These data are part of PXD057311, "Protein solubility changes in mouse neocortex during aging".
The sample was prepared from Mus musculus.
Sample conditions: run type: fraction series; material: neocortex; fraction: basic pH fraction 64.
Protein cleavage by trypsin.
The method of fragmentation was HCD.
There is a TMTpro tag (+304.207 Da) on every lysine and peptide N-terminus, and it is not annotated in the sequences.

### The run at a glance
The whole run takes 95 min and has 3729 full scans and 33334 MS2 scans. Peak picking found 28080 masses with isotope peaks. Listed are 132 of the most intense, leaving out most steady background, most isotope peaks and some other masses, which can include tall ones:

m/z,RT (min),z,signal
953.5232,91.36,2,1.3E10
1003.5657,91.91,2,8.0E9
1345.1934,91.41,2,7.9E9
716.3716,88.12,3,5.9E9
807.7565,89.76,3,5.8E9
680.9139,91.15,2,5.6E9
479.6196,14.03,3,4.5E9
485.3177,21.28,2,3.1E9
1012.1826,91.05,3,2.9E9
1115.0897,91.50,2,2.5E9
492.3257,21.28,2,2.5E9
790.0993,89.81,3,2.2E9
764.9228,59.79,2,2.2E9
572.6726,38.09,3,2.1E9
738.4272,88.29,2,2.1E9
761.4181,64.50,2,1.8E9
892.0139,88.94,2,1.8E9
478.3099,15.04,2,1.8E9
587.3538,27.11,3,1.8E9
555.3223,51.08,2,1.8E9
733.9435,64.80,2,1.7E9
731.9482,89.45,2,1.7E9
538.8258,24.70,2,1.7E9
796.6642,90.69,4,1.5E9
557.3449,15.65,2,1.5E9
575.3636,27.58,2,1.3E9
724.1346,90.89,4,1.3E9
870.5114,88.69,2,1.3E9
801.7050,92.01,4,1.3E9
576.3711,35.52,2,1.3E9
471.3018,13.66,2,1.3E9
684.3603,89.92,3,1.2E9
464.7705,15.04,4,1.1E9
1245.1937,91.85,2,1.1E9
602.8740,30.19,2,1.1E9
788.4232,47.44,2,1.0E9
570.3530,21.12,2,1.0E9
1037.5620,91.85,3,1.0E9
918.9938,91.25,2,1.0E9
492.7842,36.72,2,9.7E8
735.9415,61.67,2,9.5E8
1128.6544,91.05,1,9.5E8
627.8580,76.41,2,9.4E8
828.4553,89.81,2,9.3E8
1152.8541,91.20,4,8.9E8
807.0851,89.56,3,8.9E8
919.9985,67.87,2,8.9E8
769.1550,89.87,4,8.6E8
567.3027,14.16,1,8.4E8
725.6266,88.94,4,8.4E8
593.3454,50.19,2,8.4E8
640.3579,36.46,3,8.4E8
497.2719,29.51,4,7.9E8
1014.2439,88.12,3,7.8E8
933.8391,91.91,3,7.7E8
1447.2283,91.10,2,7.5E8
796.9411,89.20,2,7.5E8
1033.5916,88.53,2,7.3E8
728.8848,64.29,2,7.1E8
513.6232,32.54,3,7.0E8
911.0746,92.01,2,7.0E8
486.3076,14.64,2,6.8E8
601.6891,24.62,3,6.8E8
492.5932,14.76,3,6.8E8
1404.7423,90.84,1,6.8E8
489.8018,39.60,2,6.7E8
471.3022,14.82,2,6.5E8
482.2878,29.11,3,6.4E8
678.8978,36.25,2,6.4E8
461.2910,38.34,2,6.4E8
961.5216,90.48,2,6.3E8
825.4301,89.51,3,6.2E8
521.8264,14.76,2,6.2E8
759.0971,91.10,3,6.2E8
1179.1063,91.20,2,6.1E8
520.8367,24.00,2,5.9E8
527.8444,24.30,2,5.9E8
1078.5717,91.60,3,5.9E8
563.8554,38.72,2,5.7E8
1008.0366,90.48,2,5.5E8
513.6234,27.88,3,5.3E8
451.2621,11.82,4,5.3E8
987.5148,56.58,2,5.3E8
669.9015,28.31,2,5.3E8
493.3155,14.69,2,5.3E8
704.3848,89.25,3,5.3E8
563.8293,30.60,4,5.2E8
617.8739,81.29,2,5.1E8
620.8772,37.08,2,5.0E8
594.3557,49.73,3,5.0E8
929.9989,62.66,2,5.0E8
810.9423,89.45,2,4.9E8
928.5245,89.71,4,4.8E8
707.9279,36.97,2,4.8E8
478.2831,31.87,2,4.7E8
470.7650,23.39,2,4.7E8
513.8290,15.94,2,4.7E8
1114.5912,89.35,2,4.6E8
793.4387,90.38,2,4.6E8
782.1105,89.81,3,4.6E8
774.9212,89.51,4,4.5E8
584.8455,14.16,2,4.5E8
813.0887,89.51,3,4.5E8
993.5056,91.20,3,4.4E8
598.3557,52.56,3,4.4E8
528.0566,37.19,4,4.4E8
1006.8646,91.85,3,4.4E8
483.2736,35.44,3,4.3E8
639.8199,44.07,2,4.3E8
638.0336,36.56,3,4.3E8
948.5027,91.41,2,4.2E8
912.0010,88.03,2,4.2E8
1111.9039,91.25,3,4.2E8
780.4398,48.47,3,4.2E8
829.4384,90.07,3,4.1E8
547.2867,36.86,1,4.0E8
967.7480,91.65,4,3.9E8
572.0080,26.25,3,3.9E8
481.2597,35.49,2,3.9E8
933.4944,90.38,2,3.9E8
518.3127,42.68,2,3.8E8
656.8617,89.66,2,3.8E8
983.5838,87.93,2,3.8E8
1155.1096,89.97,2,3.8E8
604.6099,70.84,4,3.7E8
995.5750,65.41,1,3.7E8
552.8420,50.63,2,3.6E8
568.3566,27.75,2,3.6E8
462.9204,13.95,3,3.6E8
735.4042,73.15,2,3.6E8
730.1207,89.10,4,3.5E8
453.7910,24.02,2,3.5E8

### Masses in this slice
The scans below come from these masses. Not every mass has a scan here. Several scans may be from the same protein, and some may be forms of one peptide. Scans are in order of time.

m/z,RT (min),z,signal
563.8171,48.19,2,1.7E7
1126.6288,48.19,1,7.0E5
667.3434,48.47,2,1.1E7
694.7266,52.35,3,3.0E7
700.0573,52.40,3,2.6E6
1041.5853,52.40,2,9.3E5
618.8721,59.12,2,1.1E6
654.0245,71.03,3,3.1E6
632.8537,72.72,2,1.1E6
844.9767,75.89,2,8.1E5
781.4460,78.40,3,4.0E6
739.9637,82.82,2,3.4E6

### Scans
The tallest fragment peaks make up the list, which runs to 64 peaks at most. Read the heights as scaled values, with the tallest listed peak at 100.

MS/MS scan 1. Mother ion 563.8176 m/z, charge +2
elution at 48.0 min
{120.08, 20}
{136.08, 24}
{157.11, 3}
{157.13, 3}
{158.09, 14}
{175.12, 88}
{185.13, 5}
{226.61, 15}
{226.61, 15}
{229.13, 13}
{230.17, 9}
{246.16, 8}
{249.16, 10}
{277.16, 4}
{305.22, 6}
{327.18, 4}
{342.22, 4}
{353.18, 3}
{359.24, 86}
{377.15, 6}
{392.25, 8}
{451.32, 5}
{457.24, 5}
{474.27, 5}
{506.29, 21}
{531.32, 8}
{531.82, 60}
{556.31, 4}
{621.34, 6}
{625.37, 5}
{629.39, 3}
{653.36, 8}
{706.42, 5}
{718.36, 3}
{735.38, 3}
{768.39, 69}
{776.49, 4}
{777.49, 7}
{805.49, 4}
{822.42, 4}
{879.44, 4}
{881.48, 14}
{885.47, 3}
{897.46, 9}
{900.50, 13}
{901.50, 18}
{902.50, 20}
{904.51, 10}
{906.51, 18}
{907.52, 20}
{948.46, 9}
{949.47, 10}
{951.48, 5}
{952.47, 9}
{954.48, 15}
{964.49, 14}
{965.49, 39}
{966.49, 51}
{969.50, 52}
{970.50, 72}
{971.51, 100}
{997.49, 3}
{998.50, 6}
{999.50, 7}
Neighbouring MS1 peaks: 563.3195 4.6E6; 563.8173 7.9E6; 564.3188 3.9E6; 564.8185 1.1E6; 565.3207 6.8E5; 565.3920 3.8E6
Assigned peaks:
imm F	120.08
y1-H2O	157.11
y1-NH3	158.09
y1	175.12
y2-NH3	229.13
y2	246.16
tag ion	305.22
y3-NH3	342.22
y3	359.24
int(NFD)	377.15
b1	392.25
y4-NH3	457.24
y4	474.27
b2	506.29
y5	621.34
a3	625.37
b3	653.36
y6-NH3	718.36
y6	735.38
b4	768.39
b5	881.48
Likeliest peptide: SNFDLAR
Confidence in the match: 0.99
Alternatives: nothing close
Source protein: Neurofibromin (Nf1, Q04690)

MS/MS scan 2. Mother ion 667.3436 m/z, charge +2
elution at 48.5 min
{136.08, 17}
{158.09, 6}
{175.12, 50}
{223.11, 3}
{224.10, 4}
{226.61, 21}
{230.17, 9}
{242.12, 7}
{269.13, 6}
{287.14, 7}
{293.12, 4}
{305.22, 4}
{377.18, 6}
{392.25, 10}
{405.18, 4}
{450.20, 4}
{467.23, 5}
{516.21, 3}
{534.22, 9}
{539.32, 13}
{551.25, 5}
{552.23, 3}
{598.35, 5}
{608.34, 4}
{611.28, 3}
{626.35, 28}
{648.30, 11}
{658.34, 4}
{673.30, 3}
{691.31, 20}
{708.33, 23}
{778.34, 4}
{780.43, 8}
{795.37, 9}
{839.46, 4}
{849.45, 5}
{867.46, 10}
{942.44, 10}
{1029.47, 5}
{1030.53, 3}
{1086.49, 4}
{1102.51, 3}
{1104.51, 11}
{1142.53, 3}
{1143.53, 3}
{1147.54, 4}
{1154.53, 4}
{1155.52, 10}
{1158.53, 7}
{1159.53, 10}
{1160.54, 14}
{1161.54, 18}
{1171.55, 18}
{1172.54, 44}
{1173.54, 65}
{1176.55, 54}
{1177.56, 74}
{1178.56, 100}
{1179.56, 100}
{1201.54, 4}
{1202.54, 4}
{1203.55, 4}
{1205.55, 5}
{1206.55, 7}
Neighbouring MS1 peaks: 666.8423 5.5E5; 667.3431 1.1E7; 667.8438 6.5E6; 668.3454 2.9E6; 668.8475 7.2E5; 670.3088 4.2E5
Assigned peaks:
imm Y	136.08
y1-NH3	158.09
y1	175.12
int(SPG-H2O)	224.10
int(SPG)	242.12
y2-NH3	287.14
tag ion	305.22
b1	392.25
int(PGSY)	405.18
y3-NH3	450.20
y3	467.23
int(PGSYE)	534.22
b2	539.32
a3	598.35
b3-H2O	608.34
y5	611.28
b3	626.35
precursor-H2O++	658.34
y6-NH3	691.31
y6	708.33
y7-NH3	778.34
b5	780.43
y7	795.37
a6	839.46
b6-H2O	849.45
b6	867.46
y8	942.44
b7	1030.53
Likeliest peptide: SFSPGSYER
Confidence in the match: 0.99
Alternatives: nothing close
Source protein: Neurofibromin (Nf1, Q04690)

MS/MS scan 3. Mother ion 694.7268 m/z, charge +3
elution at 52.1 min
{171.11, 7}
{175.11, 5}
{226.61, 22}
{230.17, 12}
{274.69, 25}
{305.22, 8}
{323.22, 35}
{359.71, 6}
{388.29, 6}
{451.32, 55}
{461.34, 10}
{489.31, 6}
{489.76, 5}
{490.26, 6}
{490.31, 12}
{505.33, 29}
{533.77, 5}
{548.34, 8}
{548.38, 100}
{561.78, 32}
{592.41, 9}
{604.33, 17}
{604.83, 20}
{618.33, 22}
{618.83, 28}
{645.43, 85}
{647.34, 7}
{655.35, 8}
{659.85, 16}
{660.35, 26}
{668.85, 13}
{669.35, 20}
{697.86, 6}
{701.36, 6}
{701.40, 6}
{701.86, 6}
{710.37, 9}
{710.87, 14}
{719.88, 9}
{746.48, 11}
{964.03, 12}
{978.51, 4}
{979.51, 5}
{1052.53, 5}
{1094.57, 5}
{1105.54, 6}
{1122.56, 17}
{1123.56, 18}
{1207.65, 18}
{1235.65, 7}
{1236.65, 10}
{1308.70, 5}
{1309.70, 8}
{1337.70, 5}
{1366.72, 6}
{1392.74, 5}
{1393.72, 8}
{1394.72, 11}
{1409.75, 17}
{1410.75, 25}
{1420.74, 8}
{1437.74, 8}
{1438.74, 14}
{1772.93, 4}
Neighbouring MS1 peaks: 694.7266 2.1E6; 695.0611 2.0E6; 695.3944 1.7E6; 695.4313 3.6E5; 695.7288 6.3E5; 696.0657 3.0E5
Assigned peaks:
int(GI)	171.11
y2++	274.69
tag ion	305.22
y3++	323.22
b3++	359.71
y1	451.32
b5++	489.76
y2	548.38
b7++	561.78
b8++	618.33
b8++ isotope	618.83
y3	645.43
b9-H2O++	659.85
b9++	668.85
b9++ isotope	669.35
b3-NH3	701.40
b10-H2O++	710.37
b10-H2O++ isotope	710.87
y4	746.48
b5	978.51
b5 isotope	979.51
a7	1094.57
b7-NH3	1105.54
b7	1122.56
b7 isotope	1123.56
a8	1207.65
b8	1235.65
b8 isotope	1236.65
a10	1409.75
a10 isotope	1410.75
b10	1437.74
Likeliest peptide: RQEMESGITTPPK
Confidence in the match: 0.99
Alternatives: nothing close
Source protein: Neurofibromin (Nf1, Q04690)

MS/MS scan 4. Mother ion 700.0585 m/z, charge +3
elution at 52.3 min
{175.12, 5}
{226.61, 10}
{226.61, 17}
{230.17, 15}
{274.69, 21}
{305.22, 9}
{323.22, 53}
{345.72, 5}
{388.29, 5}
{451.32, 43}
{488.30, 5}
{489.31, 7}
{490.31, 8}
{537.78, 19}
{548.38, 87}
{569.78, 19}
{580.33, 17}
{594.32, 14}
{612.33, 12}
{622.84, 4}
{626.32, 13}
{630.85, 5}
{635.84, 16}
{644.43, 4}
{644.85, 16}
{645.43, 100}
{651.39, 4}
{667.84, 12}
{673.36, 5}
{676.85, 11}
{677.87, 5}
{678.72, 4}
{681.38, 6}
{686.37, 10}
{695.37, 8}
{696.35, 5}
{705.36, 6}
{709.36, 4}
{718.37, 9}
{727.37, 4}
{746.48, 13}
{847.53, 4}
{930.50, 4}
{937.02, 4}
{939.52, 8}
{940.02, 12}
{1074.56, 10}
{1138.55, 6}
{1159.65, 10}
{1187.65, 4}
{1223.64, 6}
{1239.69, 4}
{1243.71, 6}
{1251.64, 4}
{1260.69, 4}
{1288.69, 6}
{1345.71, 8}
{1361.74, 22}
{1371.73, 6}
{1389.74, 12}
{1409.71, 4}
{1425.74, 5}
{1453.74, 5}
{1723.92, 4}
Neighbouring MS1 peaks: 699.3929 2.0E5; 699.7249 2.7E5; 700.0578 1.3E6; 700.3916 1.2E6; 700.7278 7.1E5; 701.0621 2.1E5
Compared with scan 3, this peptide measures about 16.00 Da heavier. Shared peaks include scan 3's y1, y2, y2++, y3, y3++ and y4. Moved by the same mass, divided by the ion's charge: scan 3's b7 to 1138.55, b7++ to 569.78, b8 to 1251.64, b8++ to 626.32, b9++ to 676.85.
Assigned peaks:
y2++	274.69
tag ion	305.22
y3++	323.22
y1	451.32
y2	548.38
b7++	569.78
b8++	626.32
y3	645.43
b9-H2O++	667.84
b9++	676.85
precursor-CH4SO+++	678.72
b10-H2O++	718.37
b10++	727.37
y4	746.48
y5	847.53
b5-CH4SO	930.50
b7-CH4SO	1074.56
b7	1138.55
b8-CH4SO	1187.65
a8	1223.64
b8	1251.64
b9-CH4SO	1288.69
b10-CH4SO	1389.74
a10	1425.74
b10	1453.74
Likeliest peptide: RQEM[Oxidation]ESGITTPPK
Confidence in the match: 0.99
Alternatives: nothing close
Source protein: Neurofibromin (Nf1, Q04690)

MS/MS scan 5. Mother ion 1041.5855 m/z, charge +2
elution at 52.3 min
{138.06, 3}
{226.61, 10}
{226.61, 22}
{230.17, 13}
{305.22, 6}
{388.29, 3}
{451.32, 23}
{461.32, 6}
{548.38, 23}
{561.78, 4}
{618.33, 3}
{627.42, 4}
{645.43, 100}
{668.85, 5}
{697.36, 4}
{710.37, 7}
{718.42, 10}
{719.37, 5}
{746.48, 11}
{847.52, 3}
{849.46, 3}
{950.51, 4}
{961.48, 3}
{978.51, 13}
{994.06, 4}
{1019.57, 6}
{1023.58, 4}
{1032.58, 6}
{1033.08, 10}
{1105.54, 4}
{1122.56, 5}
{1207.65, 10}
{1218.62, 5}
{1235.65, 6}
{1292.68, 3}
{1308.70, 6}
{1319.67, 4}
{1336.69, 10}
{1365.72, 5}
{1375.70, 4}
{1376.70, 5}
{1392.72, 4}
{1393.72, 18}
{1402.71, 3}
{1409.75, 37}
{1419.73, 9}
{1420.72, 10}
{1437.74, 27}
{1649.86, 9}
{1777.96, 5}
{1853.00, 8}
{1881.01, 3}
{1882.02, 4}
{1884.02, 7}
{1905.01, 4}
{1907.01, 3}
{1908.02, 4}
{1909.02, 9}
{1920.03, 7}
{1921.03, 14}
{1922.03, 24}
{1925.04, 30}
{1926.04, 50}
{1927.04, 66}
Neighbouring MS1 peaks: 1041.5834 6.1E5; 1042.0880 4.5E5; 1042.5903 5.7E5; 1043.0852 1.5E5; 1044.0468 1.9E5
The same neutral mass as scan 3, at another charge and at about the same time. The peaks in common include scan 3's b8, b8++, b9++, b10, y1, y2, y3 and y4.
Assigned peaks:
tag ion	305.22
y1	451.32
b1	461.32
y2	548.38
b7++	561.78
b8++	618.33
y3-H2O	627.42
y3	645.43
b9++	668.85
b10-H2O++	710.37
b3	718.42
b10++	719.37
y4	746.48
y5	847.52
b4	849.46
a5	950.51
b5-NH3	961.48
b5	978.51
precursor-H2O++	1032.58
precursor-NH3++	1033.08
b7-NH3	1105.54
b7	1122.56
a8	1207.65
b8-NH3	1218.62
b8	1235.65
a9	1308.70
b9-NH3	1319.67
b9	1336.69
a10	1409.75
b10-H2O	1419.73
b10-NH3	1420.72
b10	1437.74
Likeliest peptide: RQEMESGITTPPK
Confidence in the match: 0.99
Alternatives: nothing close
Source protein: Neurofibromin (Nf1, Q04690)

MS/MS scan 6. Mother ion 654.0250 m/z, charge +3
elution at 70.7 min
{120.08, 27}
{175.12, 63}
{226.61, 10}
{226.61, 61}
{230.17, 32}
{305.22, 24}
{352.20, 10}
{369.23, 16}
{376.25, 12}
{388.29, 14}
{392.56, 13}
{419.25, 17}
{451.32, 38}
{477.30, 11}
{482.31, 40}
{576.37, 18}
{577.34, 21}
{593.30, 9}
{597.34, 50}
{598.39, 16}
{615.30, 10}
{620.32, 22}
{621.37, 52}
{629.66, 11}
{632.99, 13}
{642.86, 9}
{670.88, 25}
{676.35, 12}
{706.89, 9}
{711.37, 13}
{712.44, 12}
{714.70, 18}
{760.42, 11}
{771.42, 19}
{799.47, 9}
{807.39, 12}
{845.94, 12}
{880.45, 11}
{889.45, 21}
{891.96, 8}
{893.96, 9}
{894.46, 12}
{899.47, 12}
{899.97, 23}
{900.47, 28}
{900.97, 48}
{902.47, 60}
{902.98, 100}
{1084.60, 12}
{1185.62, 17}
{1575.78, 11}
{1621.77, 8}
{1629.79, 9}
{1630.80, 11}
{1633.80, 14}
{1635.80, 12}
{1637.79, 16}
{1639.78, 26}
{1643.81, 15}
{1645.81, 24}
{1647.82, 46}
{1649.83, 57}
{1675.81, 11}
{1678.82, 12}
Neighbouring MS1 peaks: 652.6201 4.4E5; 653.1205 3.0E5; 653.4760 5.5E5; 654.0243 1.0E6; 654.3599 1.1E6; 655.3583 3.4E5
Assigned peaks:
y1	175.12
tag ion	305.22
b1	376.25
y3	419.25
a2	477.30
b5++	577.34
b3	620.32
b6++	642.86
y8++	670.88
y5	676.35
b7++	706.89
b8++	771.42
y6	807.39
Likeliest peptide: AEDTKMQEIMR
Confidence in the match: 0.99
Alternatives: nothing close
Source protein: Inositol 1,4,5-trisphosphate-gated calcium channel ITPR1 (Itpr1, P11881)

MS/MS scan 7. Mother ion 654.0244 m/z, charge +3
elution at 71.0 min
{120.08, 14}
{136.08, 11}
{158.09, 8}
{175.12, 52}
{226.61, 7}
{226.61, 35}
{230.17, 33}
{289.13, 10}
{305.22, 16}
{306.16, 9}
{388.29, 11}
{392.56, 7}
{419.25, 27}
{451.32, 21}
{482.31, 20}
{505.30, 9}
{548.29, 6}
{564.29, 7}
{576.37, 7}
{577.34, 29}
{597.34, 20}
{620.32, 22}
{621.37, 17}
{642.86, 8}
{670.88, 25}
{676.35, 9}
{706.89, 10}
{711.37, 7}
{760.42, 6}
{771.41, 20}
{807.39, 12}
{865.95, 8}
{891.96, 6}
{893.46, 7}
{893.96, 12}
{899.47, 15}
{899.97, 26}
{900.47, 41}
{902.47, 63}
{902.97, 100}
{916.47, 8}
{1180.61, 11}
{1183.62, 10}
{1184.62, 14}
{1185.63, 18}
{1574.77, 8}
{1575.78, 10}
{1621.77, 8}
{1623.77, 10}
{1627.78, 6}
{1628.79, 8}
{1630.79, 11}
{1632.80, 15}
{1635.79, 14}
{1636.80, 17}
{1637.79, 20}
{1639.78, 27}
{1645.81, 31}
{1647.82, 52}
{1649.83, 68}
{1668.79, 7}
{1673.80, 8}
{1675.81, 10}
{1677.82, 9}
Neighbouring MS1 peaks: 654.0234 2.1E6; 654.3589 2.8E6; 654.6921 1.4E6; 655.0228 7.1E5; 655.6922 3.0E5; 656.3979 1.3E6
The same precursor as scan 6 and at about the same time. Shared peaks include scan 6's b6++, b7++, b8++, y1, y3, y5, y6 and y8++.
Assigned peaks:
y1-NH3	158.09
y1	175.12
y2-NH3	289.13
tag ion	305.22
y2	306.16
y3	419.25
b2	505.30
y4	548.29
b5++	577.34
b3	620.32
b6++	642.86
y8++	670.88
y5	676.35
b7++	706.89
b8++	771.41
y6	807.39
Likeliest peptide: AEDTKMQEIMR
Confidence in the match: 0.99
Alternatives: nothing close
Source protein: Inositol 1,4,5-trisphosphate-gated calcium channel ITPR1 (Itpr1, P11881)

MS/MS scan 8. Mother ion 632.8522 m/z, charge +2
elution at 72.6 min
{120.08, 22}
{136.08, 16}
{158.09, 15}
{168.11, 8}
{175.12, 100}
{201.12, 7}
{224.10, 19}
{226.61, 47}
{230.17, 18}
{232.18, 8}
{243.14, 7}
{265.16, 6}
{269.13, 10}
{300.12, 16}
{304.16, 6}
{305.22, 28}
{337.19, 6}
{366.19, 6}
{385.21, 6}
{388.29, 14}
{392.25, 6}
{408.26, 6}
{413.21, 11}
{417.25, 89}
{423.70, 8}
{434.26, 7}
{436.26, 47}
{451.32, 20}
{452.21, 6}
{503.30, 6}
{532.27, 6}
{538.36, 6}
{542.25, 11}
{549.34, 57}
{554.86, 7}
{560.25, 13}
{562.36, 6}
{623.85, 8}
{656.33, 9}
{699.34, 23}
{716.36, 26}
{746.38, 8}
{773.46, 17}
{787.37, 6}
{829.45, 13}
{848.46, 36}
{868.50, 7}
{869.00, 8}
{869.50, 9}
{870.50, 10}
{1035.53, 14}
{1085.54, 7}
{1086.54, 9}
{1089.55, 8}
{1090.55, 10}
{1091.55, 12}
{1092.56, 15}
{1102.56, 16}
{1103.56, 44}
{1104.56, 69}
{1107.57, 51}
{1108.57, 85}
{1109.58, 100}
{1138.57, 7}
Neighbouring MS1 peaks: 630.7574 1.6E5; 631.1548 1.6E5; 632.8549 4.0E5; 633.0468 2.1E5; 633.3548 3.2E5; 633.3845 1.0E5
Assigned peaks:
y1-NH3	158.09
y1	175.12
int(PSD)	300.12
y2	304.16
tag ion	305.22
a1	408.26
int(IPSD)	413.21
y3	417.25
b1	436.26
y4	532.27
int(PSDLE)	542.25
b2	549.34
precursor-H2O++	623.85
y6-NH3	699.34
y6	716.36
y7	829.45
b5	848.46
Likeliest peptide: MIPSDLER
Confidence in the match: 0.99
Alternatives: nothing close
Source protein: Glutamate decarboxylase 2 (Gad2, P48320)

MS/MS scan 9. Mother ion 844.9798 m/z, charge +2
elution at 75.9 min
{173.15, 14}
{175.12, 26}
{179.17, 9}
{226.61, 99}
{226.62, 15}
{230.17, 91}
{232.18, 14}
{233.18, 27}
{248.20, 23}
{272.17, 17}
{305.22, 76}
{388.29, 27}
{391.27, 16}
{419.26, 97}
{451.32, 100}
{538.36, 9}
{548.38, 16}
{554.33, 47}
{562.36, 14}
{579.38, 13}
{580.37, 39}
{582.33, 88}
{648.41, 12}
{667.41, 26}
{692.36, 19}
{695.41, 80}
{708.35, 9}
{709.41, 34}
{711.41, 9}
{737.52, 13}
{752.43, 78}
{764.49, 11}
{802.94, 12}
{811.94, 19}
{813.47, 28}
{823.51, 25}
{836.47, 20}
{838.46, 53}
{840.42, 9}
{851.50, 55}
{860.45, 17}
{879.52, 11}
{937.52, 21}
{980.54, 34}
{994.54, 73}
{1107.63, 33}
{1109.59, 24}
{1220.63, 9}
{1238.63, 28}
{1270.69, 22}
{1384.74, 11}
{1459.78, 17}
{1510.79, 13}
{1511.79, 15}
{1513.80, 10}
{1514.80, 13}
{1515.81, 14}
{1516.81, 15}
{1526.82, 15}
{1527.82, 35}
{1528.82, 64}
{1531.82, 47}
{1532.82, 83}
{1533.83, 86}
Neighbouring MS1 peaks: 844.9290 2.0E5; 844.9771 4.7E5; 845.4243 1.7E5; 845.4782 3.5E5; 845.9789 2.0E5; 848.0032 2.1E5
Assigned peaks:
tag ion	305.22
a1	391.27
b1	419.26
y1	451.32
a2	554.33
y2-H2O	562.36
y2	580.37
b2	582.33
a3	667.41
b3	695.41
y3	709.41
b4	752.43
a5	823.51
precursor-NH3++	836.47
y4	838.46
b5	851.50
y5	937.52
b6	980.54
y6	994.54
y7	1107.63
b7	1109.59
b8-H2O	1220.63
b8	1238.63
y8	1270.69
Likeliest peptide: NYLGVEEEK
Confidence in the match: 0.99
Alternatives: nothing close
Source protein: Zinc transporter ZIP10 (Slc39a10, Q6P5F6)

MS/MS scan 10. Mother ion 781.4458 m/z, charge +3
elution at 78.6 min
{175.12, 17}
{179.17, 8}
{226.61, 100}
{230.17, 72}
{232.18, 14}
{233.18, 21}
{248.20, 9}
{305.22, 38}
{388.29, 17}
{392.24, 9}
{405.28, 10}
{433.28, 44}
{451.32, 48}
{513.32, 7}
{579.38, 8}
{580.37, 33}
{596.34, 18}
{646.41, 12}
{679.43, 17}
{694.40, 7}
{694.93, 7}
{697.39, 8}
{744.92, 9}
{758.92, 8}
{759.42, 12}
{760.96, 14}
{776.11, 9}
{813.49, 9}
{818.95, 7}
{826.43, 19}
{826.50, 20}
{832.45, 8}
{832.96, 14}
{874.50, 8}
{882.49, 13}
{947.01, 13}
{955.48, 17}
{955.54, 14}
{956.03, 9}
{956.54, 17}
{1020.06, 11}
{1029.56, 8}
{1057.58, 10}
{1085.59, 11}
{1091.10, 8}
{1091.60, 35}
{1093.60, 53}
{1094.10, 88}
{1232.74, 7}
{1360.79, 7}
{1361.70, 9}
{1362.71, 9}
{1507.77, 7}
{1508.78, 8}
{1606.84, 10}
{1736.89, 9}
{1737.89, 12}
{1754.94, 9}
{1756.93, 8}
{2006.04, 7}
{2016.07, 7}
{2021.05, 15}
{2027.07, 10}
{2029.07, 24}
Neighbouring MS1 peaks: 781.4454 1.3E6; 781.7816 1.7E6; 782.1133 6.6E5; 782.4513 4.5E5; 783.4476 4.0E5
Assigned peaks:
tag ion	305.22
a1	405.28
b1	433.28
y1	451.32
y2	580.37
b2	596.34
y3	679.43
b6++	694.40
b3	697.39
b7++	758.92
b7++ isotope	759.42
b4	826.43
y4	826.50
b8++	832.45
b8++ isotope	832.96
b5	955.48
y5	955.54
y5 isotope	956.54
Likeliest peptide: QYTEEKEFVEK
Confidence in the match: 0.99
Alternatives: nothing close
Source protein: Ral GTPase activating protein, alpha subunit 1 (Ralgapa1, A0A2I3BRX9)

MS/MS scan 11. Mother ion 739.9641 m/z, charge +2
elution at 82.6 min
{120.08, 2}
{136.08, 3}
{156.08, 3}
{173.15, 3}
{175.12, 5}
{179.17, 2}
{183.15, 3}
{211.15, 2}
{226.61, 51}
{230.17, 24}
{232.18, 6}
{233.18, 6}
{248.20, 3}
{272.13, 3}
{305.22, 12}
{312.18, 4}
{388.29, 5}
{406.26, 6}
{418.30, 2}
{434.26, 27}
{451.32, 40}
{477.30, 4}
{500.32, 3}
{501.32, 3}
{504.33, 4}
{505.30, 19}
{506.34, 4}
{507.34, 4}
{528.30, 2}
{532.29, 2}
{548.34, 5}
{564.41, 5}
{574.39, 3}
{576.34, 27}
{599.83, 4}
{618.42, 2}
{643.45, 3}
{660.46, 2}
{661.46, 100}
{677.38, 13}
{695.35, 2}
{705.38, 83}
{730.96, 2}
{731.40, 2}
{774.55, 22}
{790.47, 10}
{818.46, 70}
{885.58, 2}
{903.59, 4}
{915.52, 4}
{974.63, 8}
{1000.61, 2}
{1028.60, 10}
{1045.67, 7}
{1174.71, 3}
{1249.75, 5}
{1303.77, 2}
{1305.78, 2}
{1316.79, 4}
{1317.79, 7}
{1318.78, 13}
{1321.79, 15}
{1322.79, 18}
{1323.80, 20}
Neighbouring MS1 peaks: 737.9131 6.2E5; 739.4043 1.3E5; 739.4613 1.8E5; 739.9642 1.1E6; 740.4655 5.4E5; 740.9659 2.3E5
Assigned peaks:
int(LP-CO)	183.15
int(LP)	211.15
int(AAE)	272.13
tag ion	305.22
a1	406.26
b1	434.26
y1	451.32
a2	477.30
b2	505.30
a3	548.34
y2	564.41
b3	576.34
y3-H2O	643.45
y3	661.46
a4	677.38
b4	705.38
precursor-H2O++	730.96
y4	774.55
a5	790.47
b5	818.46
y5-H2O	885.58
y5	903.59
b6	915.52
y6	974.63
a7	1000.61
b7	1028.60
y7	1045.67
Likeliest peptide: EAAELPIK
Confidence in the match: 0.99
Alternatives: nothing close
Source protein: Zinc transporter ZIP10 (Slc39a10, Q6P5F6)

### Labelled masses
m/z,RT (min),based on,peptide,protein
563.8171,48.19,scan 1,SNFDLAR,Nf1
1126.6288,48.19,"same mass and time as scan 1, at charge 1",SNFDLAR,Nf1
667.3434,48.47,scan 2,SFSPGSYER,Nf1
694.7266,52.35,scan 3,RQEMESGITTPPK,Nf1
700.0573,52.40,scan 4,RQEM[Oxidation]ESGITTPPK,Nf1
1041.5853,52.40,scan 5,RQEMESGITTPPK,Nf1
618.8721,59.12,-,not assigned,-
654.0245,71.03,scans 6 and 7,AEDTKMQEIMR,Itpr1
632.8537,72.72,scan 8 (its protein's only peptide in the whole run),MIPSDLER,Gad2 (rests on one peptide)
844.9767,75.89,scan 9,NYLGVEEEK,Slc39a10
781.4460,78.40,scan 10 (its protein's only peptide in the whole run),QYTEEKEFVEK,Ralgapa1 (rests on one peptide)
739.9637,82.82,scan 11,EAAELPIK,Slc39a10

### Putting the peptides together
- Scans 1, 2, 3, 4 and 5: 3 peptides of Neurofibromin (Nf1, Q04690). These scans cover residues 1472-1478, 2188-2196 and 2558-2570 of its 2841 residues.
- Scans 9 and 11: 2 peptides of Zinc transporter ZIP10 (Slc39a10, Q6P5F6). These scans cover residues 158-165 and 597-605 of its 833 residues.